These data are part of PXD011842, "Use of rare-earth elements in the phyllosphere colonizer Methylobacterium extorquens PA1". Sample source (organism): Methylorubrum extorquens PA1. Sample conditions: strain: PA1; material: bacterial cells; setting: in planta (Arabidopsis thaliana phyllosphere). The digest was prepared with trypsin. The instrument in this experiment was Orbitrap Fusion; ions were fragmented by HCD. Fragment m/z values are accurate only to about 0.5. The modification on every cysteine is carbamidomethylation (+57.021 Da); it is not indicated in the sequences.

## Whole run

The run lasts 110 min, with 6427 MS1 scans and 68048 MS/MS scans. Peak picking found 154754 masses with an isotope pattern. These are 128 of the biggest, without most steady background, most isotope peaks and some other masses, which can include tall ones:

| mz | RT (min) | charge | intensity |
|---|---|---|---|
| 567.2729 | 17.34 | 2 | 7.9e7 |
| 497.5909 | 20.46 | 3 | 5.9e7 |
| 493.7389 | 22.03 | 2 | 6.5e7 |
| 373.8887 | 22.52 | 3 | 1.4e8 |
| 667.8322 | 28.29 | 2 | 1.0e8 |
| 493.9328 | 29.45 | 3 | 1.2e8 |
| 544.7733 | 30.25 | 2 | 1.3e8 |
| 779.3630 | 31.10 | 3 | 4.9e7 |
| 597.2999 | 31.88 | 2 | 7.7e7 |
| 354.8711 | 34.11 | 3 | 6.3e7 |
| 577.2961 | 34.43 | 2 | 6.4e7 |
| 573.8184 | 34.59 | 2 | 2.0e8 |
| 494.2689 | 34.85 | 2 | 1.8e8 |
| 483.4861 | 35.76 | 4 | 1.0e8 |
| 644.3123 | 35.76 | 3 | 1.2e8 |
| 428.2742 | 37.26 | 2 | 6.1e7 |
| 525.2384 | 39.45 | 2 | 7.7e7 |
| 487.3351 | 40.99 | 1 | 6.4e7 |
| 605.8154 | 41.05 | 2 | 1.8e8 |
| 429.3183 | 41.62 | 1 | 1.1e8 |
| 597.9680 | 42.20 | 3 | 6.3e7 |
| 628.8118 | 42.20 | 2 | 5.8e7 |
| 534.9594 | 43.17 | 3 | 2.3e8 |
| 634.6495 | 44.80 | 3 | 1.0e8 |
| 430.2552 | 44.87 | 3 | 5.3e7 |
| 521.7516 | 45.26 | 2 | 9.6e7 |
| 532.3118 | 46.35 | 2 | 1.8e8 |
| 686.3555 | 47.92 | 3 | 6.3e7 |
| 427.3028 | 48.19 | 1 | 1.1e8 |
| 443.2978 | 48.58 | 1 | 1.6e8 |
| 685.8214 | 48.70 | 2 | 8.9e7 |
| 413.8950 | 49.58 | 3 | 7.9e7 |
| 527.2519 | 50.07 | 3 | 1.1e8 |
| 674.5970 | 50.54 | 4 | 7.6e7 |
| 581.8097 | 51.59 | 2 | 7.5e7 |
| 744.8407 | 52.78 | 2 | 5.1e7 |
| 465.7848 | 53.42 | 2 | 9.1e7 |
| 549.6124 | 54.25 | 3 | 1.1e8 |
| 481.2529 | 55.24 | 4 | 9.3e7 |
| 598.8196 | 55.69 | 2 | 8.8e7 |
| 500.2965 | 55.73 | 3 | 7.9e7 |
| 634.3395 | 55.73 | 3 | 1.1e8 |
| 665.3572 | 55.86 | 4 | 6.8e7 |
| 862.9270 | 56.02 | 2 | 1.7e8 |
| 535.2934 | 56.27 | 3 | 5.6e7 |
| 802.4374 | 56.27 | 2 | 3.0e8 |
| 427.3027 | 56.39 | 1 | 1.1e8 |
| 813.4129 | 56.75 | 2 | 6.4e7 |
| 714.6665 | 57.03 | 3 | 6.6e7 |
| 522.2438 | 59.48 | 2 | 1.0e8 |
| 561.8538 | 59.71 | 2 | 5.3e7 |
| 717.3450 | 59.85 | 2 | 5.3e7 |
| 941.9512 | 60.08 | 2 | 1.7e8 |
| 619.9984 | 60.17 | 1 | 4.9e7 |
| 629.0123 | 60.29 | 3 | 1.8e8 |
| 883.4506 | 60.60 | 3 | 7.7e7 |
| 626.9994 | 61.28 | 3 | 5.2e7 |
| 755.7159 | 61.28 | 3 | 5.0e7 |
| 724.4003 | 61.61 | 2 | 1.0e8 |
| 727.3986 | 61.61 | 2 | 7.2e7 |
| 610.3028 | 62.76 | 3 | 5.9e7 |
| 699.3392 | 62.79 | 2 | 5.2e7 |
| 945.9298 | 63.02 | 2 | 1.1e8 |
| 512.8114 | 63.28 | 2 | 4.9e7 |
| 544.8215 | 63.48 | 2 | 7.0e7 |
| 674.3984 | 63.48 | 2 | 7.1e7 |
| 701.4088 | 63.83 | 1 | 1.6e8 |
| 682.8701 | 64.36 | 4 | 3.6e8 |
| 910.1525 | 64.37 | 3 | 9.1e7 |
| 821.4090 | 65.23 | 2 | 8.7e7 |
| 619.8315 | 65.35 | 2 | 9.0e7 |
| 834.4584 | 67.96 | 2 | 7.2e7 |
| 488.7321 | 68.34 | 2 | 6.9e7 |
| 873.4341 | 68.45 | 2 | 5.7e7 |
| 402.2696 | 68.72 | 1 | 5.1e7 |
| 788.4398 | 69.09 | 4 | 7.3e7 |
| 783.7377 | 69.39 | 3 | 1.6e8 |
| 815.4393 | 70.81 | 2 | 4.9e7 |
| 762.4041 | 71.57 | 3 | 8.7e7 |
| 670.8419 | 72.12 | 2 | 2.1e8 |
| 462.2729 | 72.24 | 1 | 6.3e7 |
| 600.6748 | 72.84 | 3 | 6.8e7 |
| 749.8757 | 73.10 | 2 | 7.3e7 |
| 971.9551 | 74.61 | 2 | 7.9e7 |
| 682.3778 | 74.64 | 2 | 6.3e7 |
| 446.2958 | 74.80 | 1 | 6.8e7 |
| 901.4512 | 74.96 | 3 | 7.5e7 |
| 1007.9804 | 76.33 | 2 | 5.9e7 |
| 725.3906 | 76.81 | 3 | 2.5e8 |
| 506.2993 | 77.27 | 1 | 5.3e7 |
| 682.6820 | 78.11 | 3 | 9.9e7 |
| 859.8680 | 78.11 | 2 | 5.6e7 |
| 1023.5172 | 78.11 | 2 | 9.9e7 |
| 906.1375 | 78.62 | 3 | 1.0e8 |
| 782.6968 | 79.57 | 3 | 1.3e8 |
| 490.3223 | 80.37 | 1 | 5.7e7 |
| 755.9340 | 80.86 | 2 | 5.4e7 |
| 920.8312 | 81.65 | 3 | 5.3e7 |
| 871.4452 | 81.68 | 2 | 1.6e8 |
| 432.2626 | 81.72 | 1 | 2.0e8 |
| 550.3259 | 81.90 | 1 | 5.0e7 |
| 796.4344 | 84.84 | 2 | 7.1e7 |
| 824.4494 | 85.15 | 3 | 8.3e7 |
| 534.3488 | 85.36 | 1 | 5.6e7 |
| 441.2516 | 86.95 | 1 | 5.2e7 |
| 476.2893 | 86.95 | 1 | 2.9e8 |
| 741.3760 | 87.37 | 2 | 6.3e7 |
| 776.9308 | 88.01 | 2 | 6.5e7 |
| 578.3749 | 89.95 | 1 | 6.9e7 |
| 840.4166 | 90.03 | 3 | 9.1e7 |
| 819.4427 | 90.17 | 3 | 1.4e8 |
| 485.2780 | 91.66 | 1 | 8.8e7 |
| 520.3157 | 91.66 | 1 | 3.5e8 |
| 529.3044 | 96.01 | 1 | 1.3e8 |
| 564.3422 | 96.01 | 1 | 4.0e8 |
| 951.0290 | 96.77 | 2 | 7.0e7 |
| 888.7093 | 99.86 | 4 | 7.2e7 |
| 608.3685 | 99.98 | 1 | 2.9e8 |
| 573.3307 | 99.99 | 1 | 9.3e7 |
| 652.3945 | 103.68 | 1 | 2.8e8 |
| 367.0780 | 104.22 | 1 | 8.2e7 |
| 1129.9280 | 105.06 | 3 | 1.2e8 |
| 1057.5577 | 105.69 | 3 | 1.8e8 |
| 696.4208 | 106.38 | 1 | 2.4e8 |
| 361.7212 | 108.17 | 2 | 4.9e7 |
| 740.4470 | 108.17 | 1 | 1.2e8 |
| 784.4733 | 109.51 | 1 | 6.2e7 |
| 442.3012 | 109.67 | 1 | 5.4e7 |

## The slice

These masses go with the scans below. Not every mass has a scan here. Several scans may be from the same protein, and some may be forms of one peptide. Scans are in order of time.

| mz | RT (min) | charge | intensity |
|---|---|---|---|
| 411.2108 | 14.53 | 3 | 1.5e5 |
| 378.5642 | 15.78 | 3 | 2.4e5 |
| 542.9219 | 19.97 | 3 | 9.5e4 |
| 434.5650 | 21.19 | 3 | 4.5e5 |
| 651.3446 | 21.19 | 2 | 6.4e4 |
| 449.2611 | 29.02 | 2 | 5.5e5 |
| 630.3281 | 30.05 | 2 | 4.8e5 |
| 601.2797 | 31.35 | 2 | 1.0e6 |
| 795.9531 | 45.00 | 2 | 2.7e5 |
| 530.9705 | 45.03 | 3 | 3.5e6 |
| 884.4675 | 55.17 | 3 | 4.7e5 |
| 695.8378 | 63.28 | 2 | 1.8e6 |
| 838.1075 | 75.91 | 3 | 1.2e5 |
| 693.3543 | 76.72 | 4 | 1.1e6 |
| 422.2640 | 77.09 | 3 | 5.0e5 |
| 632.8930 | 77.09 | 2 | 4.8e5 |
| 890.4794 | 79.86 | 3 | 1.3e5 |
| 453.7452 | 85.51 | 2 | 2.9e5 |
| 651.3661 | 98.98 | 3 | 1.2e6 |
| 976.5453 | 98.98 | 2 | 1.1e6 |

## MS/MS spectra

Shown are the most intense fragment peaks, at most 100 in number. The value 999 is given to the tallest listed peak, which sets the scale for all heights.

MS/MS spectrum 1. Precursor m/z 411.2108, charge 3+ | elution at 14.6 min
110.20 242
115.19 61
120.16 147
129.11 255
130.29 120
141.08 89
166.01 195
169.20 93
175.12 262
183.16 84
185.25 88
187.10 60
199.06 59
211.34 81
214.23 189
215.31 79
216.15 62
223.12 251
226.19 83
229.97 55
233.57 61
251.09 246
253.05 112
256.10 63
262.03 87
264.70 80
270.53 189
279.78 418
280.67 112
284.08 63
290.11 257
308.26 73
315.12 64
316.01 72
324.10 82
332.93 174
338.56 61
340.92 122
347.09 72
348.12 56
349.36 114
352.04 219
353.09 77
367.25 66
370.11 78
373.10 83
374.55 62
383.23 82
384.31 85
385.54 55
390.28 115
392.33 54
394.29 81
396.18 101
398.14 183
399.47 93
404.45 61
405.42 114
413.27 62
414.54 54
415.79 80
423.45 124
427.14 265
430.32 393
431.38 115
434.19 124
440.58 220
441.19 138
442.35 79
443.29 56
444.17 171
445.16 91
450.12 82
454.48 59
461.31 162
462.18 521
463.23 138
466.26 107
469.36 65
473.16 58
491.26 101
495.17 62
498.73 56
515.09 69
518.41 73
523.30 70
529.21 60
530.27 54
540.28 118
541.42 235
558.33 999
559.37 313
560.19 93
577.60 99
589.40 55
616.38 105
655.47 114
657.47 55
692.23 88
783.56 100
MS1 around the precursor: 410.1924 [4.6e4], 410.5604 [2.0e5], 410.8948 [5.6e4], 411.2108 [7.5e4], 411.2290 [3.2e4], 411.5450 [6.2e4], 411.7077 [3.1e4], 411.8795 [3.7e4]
Annotated peaks: 175.12 (y1); 214.23 (y3++); 223.12 (a2); 251.09 (b2); 290.11 (y2); 392.33 (y6++); 405.42 (p-H2O+++); 427.14 (y3); 440.58 (y7++); 491.26 (y8++); 529.21 (b9++); 540.28 (y4); 692.23 (b6)
Sequences that fit:
1) HLTPQDIHDR: 99%
From: Phytoene desaturase (Phytoene dehydrogenase) (ctrI, A0A2N9ANX6, Methylorubrum extorquens)

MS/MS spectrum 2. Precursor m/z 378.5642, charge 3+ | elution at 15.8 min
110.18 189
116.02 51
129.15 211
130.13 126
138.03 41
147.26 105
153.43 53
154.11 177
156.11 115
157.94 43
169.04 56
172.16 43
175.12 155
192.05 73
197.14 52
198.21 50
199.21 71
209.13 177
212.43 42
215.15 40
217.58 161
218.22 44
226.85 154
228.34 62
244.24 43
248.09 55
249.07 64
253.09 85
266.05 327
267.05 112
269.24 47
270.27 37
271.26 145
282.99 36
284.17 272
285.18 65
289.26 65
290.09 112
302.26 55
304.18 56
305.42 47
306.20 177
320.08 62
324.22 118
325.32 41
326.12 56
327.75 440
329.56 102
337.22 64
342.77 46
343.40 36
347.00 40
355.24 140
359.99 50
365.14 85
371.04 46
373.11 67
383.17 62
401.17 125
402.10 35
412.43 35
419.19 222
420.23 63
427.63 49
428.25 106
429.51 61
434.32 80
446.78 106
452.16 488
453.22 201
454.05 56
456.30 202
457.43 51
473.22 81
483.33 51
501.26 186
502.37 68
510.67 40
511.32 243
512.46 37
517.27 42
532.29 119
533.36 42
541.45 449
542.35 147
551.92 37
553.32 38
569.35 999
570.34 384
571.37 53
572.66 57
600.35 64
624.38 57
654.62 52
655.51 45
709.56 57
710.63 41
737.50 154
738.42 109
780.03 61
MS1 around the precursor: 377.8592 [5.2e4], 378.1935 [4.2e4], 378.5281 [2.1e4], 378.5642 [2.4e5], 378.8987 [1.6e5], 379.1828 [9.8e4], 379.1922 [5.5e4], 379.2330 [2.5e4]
Annotated peaks: 110.18 (imm(H)); 147.26 (y1); 199.21 (a2); 209.13 (b2-H2O); 284.17 (y2); 337.22 (y3-H2O); 355.24 (y3); 383.17 (b3); 452.16 (y4); 453.22 (y4 iso1); 569.35 (b5); 570.34 (b5 iso1)
Sequences that fit:
1) ILRGEIPAHK: 99%
From: HIT family protein (BK022_20200, A0A1S1P5V0, Methylorubrum extorquens)

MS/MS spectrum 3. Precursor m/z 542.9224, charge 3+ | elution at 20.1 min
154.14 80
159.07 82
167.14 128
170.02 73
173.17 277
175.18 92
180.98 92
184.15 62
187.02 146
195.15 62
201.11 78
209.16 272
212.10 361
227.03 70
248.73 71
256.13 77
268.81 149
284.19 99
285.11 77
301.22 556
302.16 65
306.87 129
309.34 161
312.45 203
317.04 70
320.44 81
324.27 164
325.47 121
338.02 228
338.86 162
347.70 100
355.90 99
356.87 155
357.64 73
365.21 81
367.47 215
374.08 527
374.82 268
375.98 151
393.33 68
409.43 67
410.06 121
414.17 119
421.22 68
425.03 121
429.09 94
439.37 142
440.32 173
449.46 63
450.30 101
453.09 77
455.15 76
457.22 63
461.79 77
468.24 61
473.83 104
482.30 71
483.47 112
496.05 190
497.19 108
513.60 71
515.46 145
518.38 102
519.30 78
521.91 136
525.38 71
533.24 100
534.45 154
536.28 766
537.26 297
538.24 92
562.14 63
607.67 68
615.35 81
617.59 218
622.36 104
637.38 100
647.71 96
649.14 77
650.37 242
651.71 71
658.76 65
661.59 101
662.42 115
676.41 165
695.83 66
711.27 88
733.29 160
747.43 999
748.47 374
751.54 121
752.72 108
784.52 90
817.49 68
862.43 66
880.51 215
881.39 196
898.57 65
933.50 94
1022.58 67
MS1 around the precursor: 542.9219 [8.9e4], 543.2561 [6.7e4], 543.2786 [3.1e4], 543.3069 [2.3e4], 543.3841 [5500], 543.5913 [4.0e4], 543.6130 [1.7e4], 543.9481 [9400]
Annotated peaks: 175.18 (y1); 209.16 (b2); 248.73 (b5++); 268.81 (y4++); 338.02 (b3 or y2); 347.70 (b7++); 374.08 (y6++); 536.28 (y4); 537.26 (y4 iso1); 650.37 (y5); 747.43 (y6); 748.47 (y6 iso1); 751.54 (b8); 862.43 (b9-H2O); 880.51 (b9); 933.50 (y8)
Sequences that fit:
1) AHETGPTGEPNPTYR: 99%
From: Molybdopterin-synthase adenylyltransferase (BK022_23355, A0A1S1NVW4, Methylorubrum extorquens)

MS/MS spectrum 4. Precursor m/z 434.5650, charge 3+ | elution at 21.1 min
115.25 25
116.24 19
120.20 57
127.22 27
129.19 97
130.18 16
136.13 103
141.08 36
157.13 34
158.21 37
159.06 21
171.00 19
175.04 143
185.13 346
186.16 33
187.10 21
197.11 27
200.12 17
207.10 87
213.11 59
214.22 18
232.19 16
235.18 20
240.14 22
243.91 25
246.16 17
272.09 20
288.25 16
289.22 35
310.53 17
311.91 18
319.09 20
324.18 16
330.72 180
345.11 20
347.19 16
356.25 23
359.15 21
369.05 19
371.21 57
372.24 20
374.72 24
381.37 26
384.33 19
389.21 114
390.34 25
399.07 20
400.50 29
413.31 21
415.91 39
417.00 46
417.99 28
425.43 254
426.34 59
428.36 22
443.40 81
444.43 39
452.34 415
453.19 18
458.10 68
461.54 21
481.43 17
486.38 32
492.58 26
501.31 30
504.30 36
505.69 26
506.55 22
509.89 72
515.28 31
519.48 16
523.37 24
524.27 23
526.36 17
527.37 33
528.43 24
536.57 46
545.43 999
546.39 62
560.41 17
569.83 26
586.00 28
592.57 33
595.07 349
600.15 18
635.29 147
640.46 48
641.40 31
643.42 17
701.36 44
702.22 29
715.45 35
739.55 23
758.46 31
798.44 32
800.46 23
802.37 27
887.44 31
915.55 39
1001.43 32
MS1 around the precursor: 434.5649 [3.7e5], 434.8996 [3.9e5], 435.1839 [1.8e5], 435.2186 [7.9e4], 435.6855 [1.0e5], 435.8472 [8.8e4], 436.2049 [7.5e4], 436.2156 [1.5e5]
Annotated peaks: 175.04 (y1); 185.13 (a2); 213.11 (b2); 330.72 (y5++); 389.21 (y3); 390.34 (y3 iso1); 399.07 (b4); 443.40 (y7-H2O++); 452.34 (y7++); 504.30 (y4); 527.37 (b5); 545.43 (y9++); 595.07 (y10++); 798.44 (b7)
Sequences that fit:
1) LVADQDRDTIR: 99%
From: TolC family outer membrane protein (KEC54_26850, A0AAX3WGI4, Methylorubrum extorquens)

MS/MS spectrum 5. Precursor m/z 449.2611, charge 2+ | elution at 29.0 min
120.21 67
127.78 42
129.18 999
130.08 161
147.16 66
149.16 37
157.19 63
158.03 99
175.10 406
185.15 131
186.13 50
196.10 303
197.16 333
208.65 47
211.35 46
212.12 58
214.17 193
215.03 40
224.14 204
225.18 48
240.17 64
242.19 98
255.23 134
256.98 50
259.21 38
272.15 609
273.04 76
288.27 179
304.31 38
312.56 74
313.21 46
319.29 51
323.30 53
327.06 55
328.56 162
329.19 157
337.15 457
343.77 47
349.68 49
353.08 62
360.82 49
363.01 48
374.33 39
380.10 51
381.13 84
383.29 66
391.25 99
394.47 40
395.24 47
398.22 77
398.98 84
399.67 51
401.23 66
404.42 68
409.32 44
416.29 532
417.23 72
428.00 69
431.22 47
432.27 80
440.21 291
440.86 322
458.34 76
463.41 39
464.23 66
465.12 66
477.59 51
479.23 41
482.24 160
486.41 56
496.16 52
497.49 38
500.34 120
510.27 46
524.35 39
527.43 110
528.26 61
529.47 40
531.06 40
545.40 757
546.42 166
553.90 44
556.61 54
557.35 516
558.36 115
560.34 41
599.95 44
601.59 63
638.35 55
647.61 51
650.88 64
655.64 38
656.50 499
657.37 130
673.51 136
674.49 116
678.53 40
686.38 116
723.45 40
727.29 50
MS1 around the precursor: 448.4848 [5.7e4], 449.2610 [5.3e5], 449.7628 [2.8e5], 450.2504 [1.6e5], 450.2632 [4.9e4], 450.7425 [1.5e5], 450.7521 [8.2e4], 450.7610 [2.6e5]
Annotated peaks: 158.03 (y1-NH3); 175.10 (y1); 214.17 (a2); 224.14 (b2-H2O); 242.19 (b2); 255.23 (y2-NH3); 272.15 (y2); 323.30 (b3-H2O); 381.13 (b4-NH3); 398.22 (b4); 401.23 (y3); 440.21 (p-H2O++); 482.24 (y4-H2O); 497.49 (b5); 500.34 (y4); 557.35 (y5); 558.36 (y5 iso1); 656.50 (y6); 657.37 (y6 iso1); 723.45 (b7)
Sequences that fit:
1) QIVGVEPR: 99%
From: TolC family outer membrane protein (KEC54_26850, A0AAX3WGI4, Methylorubrum extorquens)

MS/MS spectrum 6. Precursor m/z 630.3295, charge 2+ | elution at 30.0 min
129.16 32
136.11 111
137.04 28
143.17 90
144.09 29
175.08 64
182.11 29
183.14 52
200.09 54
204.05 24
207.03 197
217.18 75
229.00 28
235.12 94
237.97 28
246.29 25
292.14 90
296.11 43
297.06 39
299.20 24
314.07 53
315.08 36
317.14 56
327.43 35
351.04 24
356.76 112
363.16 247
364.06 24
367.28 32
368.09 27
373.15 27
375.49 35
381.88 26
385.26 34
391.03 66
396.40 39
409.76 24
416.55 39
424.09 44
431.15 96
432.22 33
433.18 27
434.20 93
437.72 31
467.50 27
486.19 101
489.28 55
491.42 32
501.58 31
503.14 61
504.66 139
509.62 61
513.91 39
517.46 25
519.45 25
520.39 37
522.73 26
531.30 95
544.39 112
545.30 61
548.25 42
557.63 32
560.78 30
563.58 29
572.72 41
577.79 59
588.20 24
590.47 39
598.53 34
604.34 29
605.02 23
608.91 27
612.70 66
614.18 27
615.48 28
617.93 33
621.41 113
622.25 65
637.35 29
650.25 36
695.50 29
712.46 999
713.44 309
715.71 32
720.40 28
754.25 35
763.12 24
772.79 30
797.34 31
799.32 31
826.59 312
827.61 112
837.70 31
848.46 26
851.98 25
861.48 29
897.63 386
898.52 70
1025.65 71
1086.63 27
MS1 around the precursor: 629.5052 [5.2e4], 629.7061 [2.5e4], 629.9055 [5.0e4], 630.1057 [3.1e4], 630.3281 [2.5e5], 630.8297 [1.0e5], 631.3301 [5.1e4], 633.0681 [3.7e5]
Annotated peaks: 136.11 (imm(Y)); 175.08 (y1); 207.03 (a2); 217.18 (b2-H2O); 235.12 (b2); 246.29 (y2); 317.14 (y3); 356.76 (y7++); 363.16 (b3); 364.06 (b3 iso1); 431.15 (y4); 432.22 (y4 iso1); 434.20 (b4); 520.39 (a5); 531.30 (b5-NH3); 544.39 (y5); 548.25 (b5); 615.48 (y6); 621.41 (p-H2O++); 712.46 (y7); 713.44 (y7 iso1); 826.59 (y8); 827.61 (y8 iso1); 897.63 (y9); 898.52 (y9 iso1); 1025.65 (y10)
Sequences that fit:
1) AYQANPALNAAR: 99%
From: TolC family outer membrane protein (KEC54_26850, A0AAX3WGI4, Methylorubrum extorquens)

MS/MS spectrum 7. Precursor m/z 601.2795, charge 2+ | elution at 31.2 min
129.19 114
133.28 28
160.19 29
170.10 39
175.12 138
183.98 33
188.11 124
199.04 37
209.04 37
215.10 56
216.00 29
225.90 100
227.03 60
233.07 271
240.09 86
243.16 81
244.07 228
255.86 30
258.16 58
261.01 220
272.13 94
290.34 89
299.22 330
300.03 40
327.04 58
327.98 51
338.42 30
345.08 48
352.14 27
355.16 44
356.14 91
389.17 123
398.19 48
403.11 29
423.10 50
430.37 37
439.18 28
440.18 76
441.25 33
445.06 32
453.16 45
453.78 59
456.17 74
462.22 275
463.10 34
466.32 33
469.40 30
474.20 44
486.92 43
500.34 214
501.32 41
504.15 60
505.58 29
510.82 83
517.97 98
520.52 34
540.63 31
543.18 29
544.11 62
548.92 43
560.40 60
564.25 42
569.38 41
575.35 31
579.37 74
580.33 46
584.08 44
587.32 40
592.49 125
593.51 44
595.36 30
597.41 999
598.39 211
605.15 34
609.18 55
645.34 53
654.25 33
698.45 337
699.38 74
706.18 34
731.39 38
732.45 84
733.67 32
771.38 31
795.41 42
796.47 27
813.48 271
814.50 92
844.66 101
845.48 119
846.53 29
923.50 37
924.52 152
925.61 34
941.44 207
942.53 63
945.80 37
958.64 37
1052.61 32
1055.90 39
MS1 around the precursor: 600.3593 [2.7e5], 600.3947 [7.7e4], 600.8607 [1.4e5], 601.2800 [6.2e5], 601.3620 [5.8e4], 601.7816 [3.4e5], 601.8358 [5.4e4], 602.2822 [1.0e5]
Annotated peaks: 175.12 (y1); 233.07 (a2); 243.16 (b2-H2O); 244.07 (b2-NH3); 261.01 (b2); 272.13 (y2-H2O); 290.34 (y2 or y5-H2O++); 299.22 (y5++); 389.17 (b3); 500.34 (y4); 501.32 (y4 iso1); 504.15 (b4); 579.37 (y5-H2O); 587.32 (b5-H2O); 592.49 (p-H2O++); 597.41 (y5); 598.39 (y5 iso1); 698.45 (y6); 699.38 (y6 iso1); 795.41 (y7-H2O); 813.48 (y7); 814.50 (y7 iso1); 923.50 (y8-H2O); 924.52 (y8-NH3); 925.61 (y8-NH3 iso1); 941.44 (y8); 942.53 (y8 iso1); 1052.61 (y9-H2O)
Sequences that fit:
1) MEQDTPPLDR: 99%
From: Uncharacterized protein (KEC54_18510, A0A1P8QRT5, Methylorubrum extorquens)

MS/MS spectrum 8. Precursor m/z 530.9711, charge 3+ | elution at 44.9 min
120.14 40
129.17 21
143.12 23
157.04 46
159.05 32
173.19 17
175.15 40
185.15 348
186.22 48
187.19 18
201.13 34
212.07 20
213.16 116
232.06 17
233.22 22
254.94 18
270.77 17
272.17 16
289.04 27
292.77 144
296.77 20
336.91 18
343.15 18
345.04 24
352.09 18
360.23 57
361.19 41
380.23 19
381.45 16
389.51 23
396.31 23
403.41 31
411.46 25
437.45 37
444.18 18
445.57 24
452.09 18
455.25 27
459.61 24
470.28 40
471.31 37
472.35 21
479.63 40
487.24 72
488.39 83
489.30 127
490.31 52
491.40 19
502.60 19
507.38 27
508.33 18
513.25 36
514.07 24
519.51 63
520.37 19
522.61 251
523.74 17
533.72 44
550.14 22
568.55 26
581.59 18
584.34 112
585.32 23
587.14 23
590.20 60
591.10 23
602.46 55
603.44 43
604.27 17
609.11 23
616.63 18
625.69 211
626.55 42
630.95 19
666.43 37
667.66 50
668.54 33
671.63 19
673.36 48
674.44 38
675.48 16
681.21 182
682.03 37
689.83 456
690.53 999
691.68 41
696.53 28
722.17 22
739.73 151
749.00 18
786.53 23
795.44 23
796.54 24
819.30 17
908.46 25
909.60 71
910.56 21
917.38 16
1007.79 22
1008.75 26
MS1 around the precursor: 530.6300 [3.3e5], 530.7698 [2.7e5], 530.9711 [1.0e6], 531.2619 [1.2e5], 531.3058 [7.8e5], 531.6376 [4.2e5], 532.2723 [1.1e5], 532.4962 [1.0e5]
Annotated peaks: 175.15 (y1); 185.15 (a2); 213.16 (b2); 292.77 (y6++); 487.24 (y5); 584.34 (y6); 585.32 (y6 iso1); 625.69 (y12++); 681.21 (y13-H2O++ or y13-NH3++); 689.83 (y13++); 739.73 (y14++); 908.46 (b8); 909.60 (y9); 910.56 (y9 iso1)
Sequences that fit:
1) LVEAIRPEVPGGTPR: 99%
From: Uncharacterized protein (KEC54_18510, A0A1P8QRT5, Methylorubrum extorquens)

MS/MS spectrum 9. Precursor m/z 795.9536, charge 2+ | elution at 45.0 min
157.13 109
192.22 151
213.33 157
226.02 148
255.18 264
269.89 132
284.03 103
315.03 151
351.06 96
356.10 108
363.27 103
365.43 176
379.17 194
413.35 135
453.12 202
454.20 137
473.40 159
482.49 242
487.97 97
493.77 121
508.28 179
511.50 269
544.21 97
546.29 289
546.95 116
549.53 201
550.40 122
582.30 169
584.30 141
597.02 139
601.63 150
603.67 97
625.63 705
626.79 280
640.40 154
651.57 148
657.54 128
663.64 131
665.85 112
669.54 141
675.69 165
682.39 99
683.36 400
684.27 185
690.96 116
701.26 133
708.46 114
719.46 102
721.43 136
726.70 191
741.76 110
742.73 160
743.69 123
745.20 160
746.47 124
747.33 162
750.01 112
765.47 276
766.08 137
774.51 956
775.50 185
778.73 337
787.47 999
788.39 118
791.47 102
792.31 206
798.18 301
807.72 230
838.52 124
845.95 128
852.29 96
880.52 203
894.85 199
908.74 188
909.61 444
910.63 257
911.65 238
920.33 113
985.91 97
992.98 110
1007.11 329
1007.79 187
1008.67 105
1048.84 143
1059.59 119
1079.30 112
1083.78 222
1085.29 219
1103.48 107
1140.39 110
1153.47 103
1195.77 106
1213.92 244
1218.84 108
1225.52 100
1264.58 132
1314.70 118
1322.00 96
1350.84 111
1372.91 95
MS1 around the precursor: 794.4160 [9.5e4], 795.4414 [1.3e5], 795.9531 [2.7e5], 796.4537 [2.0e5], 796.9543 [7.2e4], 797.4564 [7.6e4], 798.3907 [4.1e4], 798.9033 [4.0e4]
The same neutral mass as scan 8, in a different charge state and at about the same time. The peaks in common include scan 8's b2, y6, y9 and y12++.
Annotated peaks: 157.13 (y1-H2O); 213.33 (b2); 413.35 (b4); 508.28 (b5-H2O); 584.30 (y6); 625.63 (y12++); 682.39 (b6); 683.36 (y7); 684.27 (y7 iso1); 909.61 (y9); 910.63 (y9 iso1); 1218.84 (b12)
Sequences that fit:
1) LVEAIRPEVPGGTPR: 98%
From: Uncharacterized protein (KEC54_18510, A0A1P8QRT5, Methylorubrum extorquens)

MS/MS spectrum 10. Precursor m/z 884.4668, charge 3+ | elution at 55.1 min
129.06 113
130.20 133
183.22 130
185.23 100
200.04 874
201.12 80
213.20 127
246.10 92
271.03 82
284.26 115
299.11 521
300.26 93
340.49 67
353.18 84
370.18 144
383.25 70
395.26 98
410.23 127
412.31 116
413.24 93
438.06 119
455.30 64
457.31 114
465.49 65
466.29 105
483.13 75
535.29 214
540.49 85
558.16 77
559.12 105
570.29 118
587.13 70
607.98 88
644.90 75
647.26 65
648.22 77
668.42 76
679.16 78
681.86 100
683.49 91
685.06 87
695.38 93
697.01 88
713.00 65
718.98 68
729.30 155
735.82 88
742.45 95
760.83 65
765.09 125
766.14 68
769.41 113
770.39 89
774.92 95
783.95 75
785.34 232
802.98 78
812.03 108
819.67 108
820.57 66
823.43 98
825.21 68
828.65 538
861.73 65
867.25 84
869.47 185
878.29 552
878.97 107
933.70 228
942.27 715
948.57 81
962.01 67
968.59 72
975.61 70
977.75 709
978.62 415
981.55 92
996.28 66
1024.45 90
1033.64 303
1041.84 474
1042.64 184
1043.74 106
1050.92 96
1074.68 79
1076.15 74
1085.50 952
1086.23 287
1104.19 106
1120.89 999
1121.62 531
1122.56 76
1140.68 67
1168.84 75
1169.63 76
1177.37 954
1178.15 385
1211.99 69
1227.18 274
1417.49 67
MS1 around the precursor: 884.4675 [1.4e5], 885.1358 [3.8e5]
Annotated peaks: 200.04 (b2); 246.10 (y2); 271.03 (a3); 299.11 (b3); 395.26 (b4-NH3); 412.31 (b4); 455.30 (a5); 483.13 (b5); 570.29 (b6); 729.30 (y13++); 742.45 (y6-NH3); 769.41 (b8 or b15++); 785.34 (y22+++); 828.65 (y15++); 861.73 (b17++); 878.29 (y16++); 942.27 (y17++); 977.75 (y18++); 1041.84 (y19++); 1074.68 (b21++); 1076.15 (y20-H2O++); 1085.50 (y20++); 1120.89 (y21++); 1177.37 (y22++)
Sequences that fit:
1) AQVIASQAQVQANEVALNGVREEAR: 99%
From: TolC family outer membrane protein (KEC54_26850, A0AAX3WGI4, Methylorubrum extorquens)

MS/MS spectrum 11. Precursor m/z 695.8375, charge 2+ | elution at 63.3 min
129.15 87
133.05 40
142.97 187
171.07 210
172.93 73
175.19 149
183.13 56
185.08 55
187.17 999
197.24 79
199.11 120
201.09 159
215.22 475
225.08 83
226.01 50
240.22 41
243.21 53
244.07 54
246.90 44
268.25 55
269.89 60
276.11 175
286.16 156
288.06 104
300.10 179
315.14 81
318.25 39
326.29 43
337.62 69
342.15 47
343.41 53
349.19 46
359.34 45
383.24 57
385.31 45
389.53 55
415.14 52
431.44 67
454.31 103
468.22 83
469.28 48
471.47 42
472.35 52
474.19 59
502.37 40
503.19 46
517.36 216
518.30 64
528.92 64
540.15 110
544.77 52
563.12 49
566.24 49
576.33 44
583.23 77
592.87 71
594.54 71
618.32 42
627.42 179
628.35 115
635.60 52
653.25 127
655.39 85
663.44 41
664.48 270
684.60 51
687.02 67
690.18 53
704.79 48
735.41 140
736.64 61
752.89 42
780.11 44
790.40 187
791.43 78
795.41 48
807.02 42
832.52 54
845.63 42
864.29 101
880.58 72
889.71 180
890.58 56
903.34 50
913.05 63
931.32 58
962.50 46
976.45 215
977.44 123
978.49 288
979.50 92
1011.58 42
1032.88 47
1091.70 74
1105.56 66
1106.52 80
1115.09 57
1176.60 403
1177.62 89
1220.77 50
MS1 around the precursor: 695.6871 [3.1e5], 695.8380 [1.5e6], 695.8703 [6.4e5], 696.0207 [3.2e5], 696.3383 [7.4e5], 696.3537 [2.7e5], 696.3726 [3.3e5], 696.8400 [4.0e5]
Annotated peaks: 175.19 (y1); 187.17 (a2); 197.24 (b2-H2O); 215.22 (b2); 268.25 (b3-H2O); 286.16 (b3); 415.14 (b4); 502.37 (b5); 540.15 (y4); 627.42 (y5); 790.40 (y6); 791.43 (y6 iso1); 889.71 (y7); 890.58 (y7 iso1); 976.45 (y8); 977.44 (y8 iso1); 1105.56 (y9); 1176.60 (y10); 1177.62 (y10 iso1)
Sequences that fit:
1) TIAESVYSAYMR: 99%
From: Uncharacterized protein (KEC54_18510, A0A1P8QRT5, Methylorubrum extorquens)

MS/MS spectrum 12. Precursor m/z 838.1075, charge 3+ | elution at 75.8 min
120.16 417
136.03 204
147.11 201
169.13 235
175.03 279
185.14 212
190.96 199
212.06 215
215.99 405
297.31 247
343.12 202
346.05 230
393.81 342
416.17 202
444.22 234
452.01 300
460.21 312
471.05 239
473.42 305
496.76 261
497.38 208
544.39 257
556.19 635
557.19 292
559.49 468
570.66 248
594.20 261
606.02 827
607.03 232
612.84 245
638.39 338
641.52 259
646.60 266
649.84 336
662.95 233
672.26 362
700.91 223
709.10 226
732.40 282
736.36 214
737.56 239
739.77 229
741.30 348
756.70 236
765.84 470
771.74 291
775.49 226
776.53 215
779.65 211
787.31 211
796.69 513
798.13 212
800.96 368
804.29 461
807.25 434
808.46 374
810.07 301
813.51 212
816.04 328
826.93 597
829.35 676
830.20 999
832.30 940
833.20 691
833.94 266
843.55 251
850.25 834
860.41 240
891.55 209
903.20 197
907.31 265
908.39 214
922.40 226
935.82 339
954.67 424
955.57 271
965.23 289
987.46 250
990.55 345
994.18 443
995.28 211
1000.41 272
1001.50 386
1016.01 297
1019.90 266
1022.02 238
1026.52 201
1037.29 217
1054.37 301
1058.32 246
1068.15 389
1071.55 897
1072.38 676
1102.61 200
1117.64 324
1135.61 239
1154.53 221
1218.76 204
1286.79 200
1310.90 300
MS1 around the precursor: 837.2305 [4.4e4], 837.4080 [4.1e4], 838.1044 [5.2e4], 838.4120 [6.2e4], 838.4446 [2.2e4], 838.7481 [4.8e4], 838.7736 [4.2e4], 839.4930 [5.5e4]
Annotated peaks: 120.16 (imm(F)); 147.11 (y1); 346.05 (y3); 460.21 (y4); 496.76 (b10++); 559.49 (y5); 606.02 (b12++); 641.52 (b13++); 672.26 (y6); 737.56 (b7); 756.70 (b15++); 832.30 (p-H2O+++); 1001.50 (y9); 1102.61 (y10)
Sequences that fit:
1) SEGRPPLVVGFAAETDDVIVNAQK: 99%
From: Coenzyme A biosynthesis bifunctional protein CoaBC (coaBC, B7L2M7, Methylorubrum extorquens)

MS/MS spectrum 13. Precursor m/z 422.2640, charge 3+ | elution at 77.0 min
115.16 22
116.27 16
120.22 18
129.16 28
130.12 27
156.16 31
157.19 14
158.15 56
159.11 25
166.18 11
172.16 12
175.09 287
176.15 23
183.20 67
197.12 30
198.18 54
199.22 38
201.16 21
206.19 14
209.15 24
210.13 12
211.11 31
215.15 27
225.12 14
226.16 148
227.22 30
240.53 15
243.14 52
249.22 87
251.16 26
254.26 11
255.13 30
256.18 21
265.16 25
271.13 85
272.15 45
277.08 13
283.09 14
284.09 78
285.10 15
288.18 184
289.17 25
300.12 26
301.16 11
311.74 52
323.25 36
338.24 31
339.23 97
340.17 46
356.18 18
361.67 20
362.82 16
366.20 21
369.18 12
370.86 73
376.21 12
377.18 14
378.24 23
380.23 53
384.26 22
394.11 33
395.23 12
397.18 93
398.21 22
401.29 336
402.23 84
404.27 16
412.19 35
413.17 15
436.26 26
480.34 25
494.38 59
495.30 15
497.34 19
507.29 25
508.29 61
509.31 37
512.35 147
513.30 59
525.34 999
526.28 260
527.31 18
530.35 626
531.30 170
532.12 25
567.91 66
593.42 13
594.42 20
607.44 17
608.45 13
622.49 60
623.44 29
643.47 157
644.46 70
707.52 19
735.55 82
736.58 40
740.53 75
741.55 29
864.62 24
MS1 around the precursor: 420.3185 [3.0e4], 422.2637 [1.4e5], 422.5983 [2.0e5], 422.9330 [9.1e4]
Annotated peaks: 158.15 (y1-NH3); 175.09 (y1); 198.18 (a2); 209.15 (b2-NH3); 226.16 (b2); 271.13 (y2-NH3); 288.18 (y2); 311.74 (b5++); 370.86 (y6++); 401.29 (y3); 402.23 (y3 iso1); 412.19 (b3); 507.29 (b4-H2O); 508.29 (b4-NH3); 512.35 (y4-H2O); 525.34 (b4); 526.28 (b4 iso1); 530.35 (y4); 531.30 (y4 iso1); 622.49 (b5); 623.44 (b5 iso1); 643.47 (y5); 644.46 (y5 iso1); 735.55 (b6); 736.58 (b6 iso1); 740.53 (y6); 741.55 (y6 iso1); 864.62 (b7)
Sequences that fit:
1) KPWLPLELLR: 99%
From: Response regulator (KEC54_21285, A0AAX3WDY0, Methylorubrum extorquens)

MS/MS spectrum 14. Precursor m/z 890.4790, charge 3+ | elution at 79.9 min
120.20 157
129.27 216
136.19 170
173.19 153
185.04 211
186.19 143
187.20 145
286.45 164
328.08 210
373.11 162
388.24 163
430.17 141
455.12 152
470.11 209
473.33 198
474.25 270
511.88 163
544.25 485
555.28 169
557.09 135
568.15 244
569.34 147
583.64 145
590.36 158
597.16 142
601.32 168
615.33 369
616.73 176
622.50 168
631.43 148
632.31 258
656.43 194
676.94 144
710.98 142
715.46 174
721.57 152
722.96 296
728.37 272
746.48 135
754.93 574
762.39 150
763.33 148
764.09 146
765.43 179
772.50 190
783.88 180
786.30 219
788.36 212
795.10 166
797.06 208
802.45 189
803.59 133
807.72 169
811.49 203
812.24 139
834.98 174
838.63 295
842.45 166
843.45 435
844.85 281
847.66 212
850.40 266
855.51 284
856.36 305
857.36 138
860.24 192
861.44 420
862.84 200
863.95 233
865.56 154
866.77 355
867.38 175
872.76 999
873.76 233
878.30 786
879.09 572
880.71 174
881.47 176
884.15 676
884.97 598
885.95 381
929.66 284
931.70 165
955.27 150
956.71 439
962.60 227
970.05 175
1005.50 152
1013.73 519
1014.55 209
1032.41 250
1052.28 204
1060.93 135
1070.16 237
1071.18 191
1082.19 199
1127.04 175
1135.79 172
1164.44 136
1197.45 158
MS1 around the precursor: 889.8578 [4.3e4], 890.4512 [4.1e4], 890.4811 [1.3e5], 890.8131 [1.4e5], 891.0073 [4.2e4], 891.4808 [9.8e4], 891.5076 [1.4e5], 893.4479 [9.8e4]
Annotated peaks: 185.04 (b2); 473.33 (y4); 544.25 (y5); 615.33 (y6); 656.43 (b7); 722.96 (b14++); 728.37 (y7); 772.50 (b15++); 843.45 (y8); 956.71 (y9 or y18++); 1013.73 (y10); 1032.41 (b10)
Sequences that fit:
1) LATELGATM(ox)KPADEVLGLDIAAGQLR: 99%
From: Phytoene desaturase (Phytoene dehydrogenase) (ctrI, A0A2N9ANX6, Methylorubrum extorquens)

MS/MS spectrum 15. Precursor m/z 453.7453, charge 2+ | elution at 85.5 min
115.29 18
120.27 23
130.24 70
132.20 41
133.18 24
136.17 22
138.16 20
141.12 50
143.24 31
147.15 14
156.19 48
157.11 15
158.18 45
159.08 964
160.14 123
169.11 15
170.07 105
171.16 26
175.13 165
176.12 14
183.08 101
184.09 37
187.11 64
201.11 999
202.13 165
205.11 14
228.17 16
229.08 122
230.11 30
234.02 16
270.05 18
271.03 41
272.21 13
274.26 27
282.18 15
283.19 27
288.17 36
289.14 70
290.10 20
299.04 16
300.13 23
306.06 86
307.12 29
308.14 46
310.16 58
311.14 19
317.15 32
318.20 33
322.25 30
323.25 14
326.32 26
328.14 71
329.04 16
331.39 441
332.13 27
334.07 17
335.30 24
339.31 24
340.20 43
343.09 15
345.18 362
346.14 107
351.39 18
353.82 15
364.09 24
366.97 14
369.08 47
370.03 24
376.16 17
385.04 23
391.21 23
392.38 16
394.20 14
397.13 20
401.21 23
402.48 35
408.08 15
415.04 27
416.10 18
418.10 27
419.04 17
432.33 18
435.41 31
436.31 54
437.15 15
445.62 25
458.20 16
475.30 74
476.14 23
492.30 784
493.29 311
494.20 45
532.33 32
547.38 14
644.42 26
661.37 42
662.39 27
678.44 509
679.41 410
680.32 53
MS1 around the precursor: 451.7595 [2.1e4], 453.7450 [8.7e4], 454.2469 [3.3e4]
Annotated peaks: 159.08 (imm(W)); 175.13 (y1); 201.11 (a2); 229.08 (b2); 288.17 (y2); 345.18 (y3); 397.13 (b3-H2O); 475.30 (y4-NH3); 476.14 (y4-NH3 iso1); 492.30 (y4); 493.29 (y4 iso1); 661.37 (y5-NH3); 678.44 (y5)
Sequences that fit:
1) DLWFGLR: 99%
From: TolC family outer membrane protein (KEC54_26850, A0AAX3WGI4, Methylorubrum extorquens)

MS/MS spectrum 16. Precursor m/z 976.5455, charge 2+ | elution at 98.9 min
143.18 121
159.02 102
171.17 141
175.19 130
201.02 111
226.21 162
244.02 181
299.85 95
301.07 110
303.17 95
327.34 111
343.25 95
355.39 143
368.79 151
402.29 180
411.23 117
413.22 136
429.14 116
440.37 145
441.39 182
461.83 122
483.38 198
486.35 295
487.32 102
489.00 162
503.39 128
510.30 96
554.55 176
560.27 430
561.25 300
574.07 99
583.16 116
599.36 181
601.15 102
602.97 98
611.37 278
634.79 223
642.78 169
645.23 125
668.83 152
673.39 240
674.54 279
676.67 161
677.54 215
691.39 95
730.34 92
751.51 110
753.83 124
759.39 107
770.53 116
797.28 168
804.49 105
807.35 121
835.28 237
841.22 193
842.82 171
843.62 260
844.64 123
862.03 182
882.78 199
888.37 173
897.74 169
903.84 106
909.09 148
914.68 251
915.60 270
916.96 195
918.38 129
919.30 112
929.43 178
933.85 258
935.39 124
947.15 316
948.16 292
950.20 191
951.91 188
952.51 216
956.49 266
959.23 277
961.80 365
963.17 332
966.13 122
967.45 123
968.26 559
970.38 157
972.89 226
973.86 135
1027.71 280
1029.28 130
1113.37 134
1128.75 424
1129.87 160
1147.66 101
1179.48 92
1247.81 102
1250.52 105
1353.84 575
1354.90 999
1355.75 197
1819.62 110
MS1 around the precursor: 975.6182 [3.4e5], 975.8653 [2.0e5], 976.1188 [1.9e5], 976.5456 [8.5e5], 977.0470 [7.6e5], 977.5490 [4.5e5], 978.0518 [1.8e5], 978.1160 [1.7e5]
Annotated peaks: 143.18 (a2); 171.17 (b2); 175.19 (y1); 303.17 (y2); 402.29 (y3); 486.35 (y4-NH3); 487.32 (y4-NH3 iso1); 503.39 (y4); 560.27 (y5); 599.36 (b6); 673.39 (y6); 677.54 (y13++); 807.35 (b8-NH3); 835.28 (y16++); 843.62 (y8); 844.64 (y8 iso1); 914.68 (y9); 1027.71 (y10); 1128.75 (y11); 1129.87 (y11 iso1); 1353.84 (y13)
Sequences that fit:
1) GLLDAEPQTLAAVIGTVQR: 98%
From: HIT family protein (BK022_20200, A0A1S1P5V0, Methylorubrum extorquens)

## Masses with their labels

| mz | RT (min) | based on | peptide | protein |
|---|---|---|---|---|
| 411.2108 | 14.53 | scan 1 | HLTPQDIHDR | ctrI |
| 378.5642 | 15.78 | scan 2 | ILRGEIPAHK | HIT family protein (A0A1S1P5V0) |
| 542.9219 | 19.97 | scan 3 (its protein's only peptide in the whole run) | AHETGPTGEPNPTYR | Molybdopterin-synthase adenylyltransferase (A0A1S1NVW4) (rests on one peptide) |
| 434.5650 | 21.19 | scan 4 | LVADQDRDTIR | TolC family outer membrane protein (A0AAX3WGI4) |
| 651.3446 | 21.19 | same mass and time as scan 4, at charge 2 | LVADQDRDTIR | TolC family outer membrane protein (A0AAX3WGI4) |
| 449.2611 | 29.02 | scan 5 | QIVGVEPR | TolC family outer membrane protein (A0AAX3WGI4) |
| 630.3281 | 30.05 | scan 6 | AYQANPALNAAR | TolC family outer membrane protein (A0AAX3WGI4) |
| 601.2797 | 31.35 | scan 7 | MEQDTPPLDR | Uncharacterized protein (A0A1P8QRT5) |
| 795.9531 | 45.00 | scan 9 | LVEAIRPEVPGGTPR | Uncharacterized protein (A0A1P8QRT5) |
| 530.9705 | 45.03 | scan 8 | LVEAIRPEVPGGTPR | Uncharacterized protein (A0A1P8QRT5) |
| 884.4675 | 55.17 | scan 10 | AQVIASQAQVQANEVALNGVREEAR | TolC family outer membrane protein (A0AAX3WGI4) |
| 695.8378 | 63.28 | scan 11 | TIAESVYSAYMR | Uncharacterized protein (A0A1P8QRT5) |
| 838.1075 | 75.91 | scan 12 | SEGRPPLVVGFAAETDDVIVNAQK | coaBC |
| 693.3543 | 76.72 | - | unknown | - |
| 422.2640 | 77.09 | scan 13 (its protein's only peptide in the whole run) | KPWLPLELLR | Response regulator (A0AAX3WDY0) (rests on one peptide) |
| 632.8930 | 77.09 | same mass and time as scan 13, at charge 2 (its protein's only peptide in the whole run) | KPWLPLELLR | Response regulator (A0AAX3WDY0) (rests on one peptide) |
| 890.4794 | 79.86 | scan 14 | LATELGATM(ox)KPADEVLGLDIAAGQLR | ctrI |
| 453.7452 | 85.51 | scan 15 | DLWFGLR | TolC family outer membrane protein (A0AAX3WGI4) |
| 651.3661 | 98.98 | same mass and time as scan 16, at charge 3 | GLLDAEPQTLAAVIGTVQR | HIT family protein (A0A1S1P5V0) |
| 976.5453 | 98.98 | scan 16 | GLLDAEPQTLAAVIGTVQR | HIT family protein (A0A1S1P5V0) |

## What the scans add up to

- Scans 1 and 14: 2 peptides of Phytoene desaturase (Phytoene dehydrogenase) (ctrI, A0A2N9ANX6, Methylorubrum extorquens). These scans cover residues 243-268 and 427-436 of its 512 residues.
- Scans 2 and 16: 2 peptides of HIT family protein (BK022_20200, A0A1S1P5V0, Methylorubrum extorquens). These scans cover residues 13-22 and 53-71 of its 142 residues.
- Scans 4, 5, 6, 10 and 15: 5 peptides of TolC family outer membrane protein (KEC54_26850, A0AAX3WGI4, Methylorubrum extorquens). These scans cover residues 77-88, 260-267, 376-386, 401-425 and 492-498 of its 503 residues.
- Scans 7, 8, 9 and 11: 3 peptides of Uncharacterized protein (KEC54_18510, A0A1P8QRT5, Methylorubrum extorquens). These scans cover residues 1-10, 14-25 and 43-57 of its 100 residues.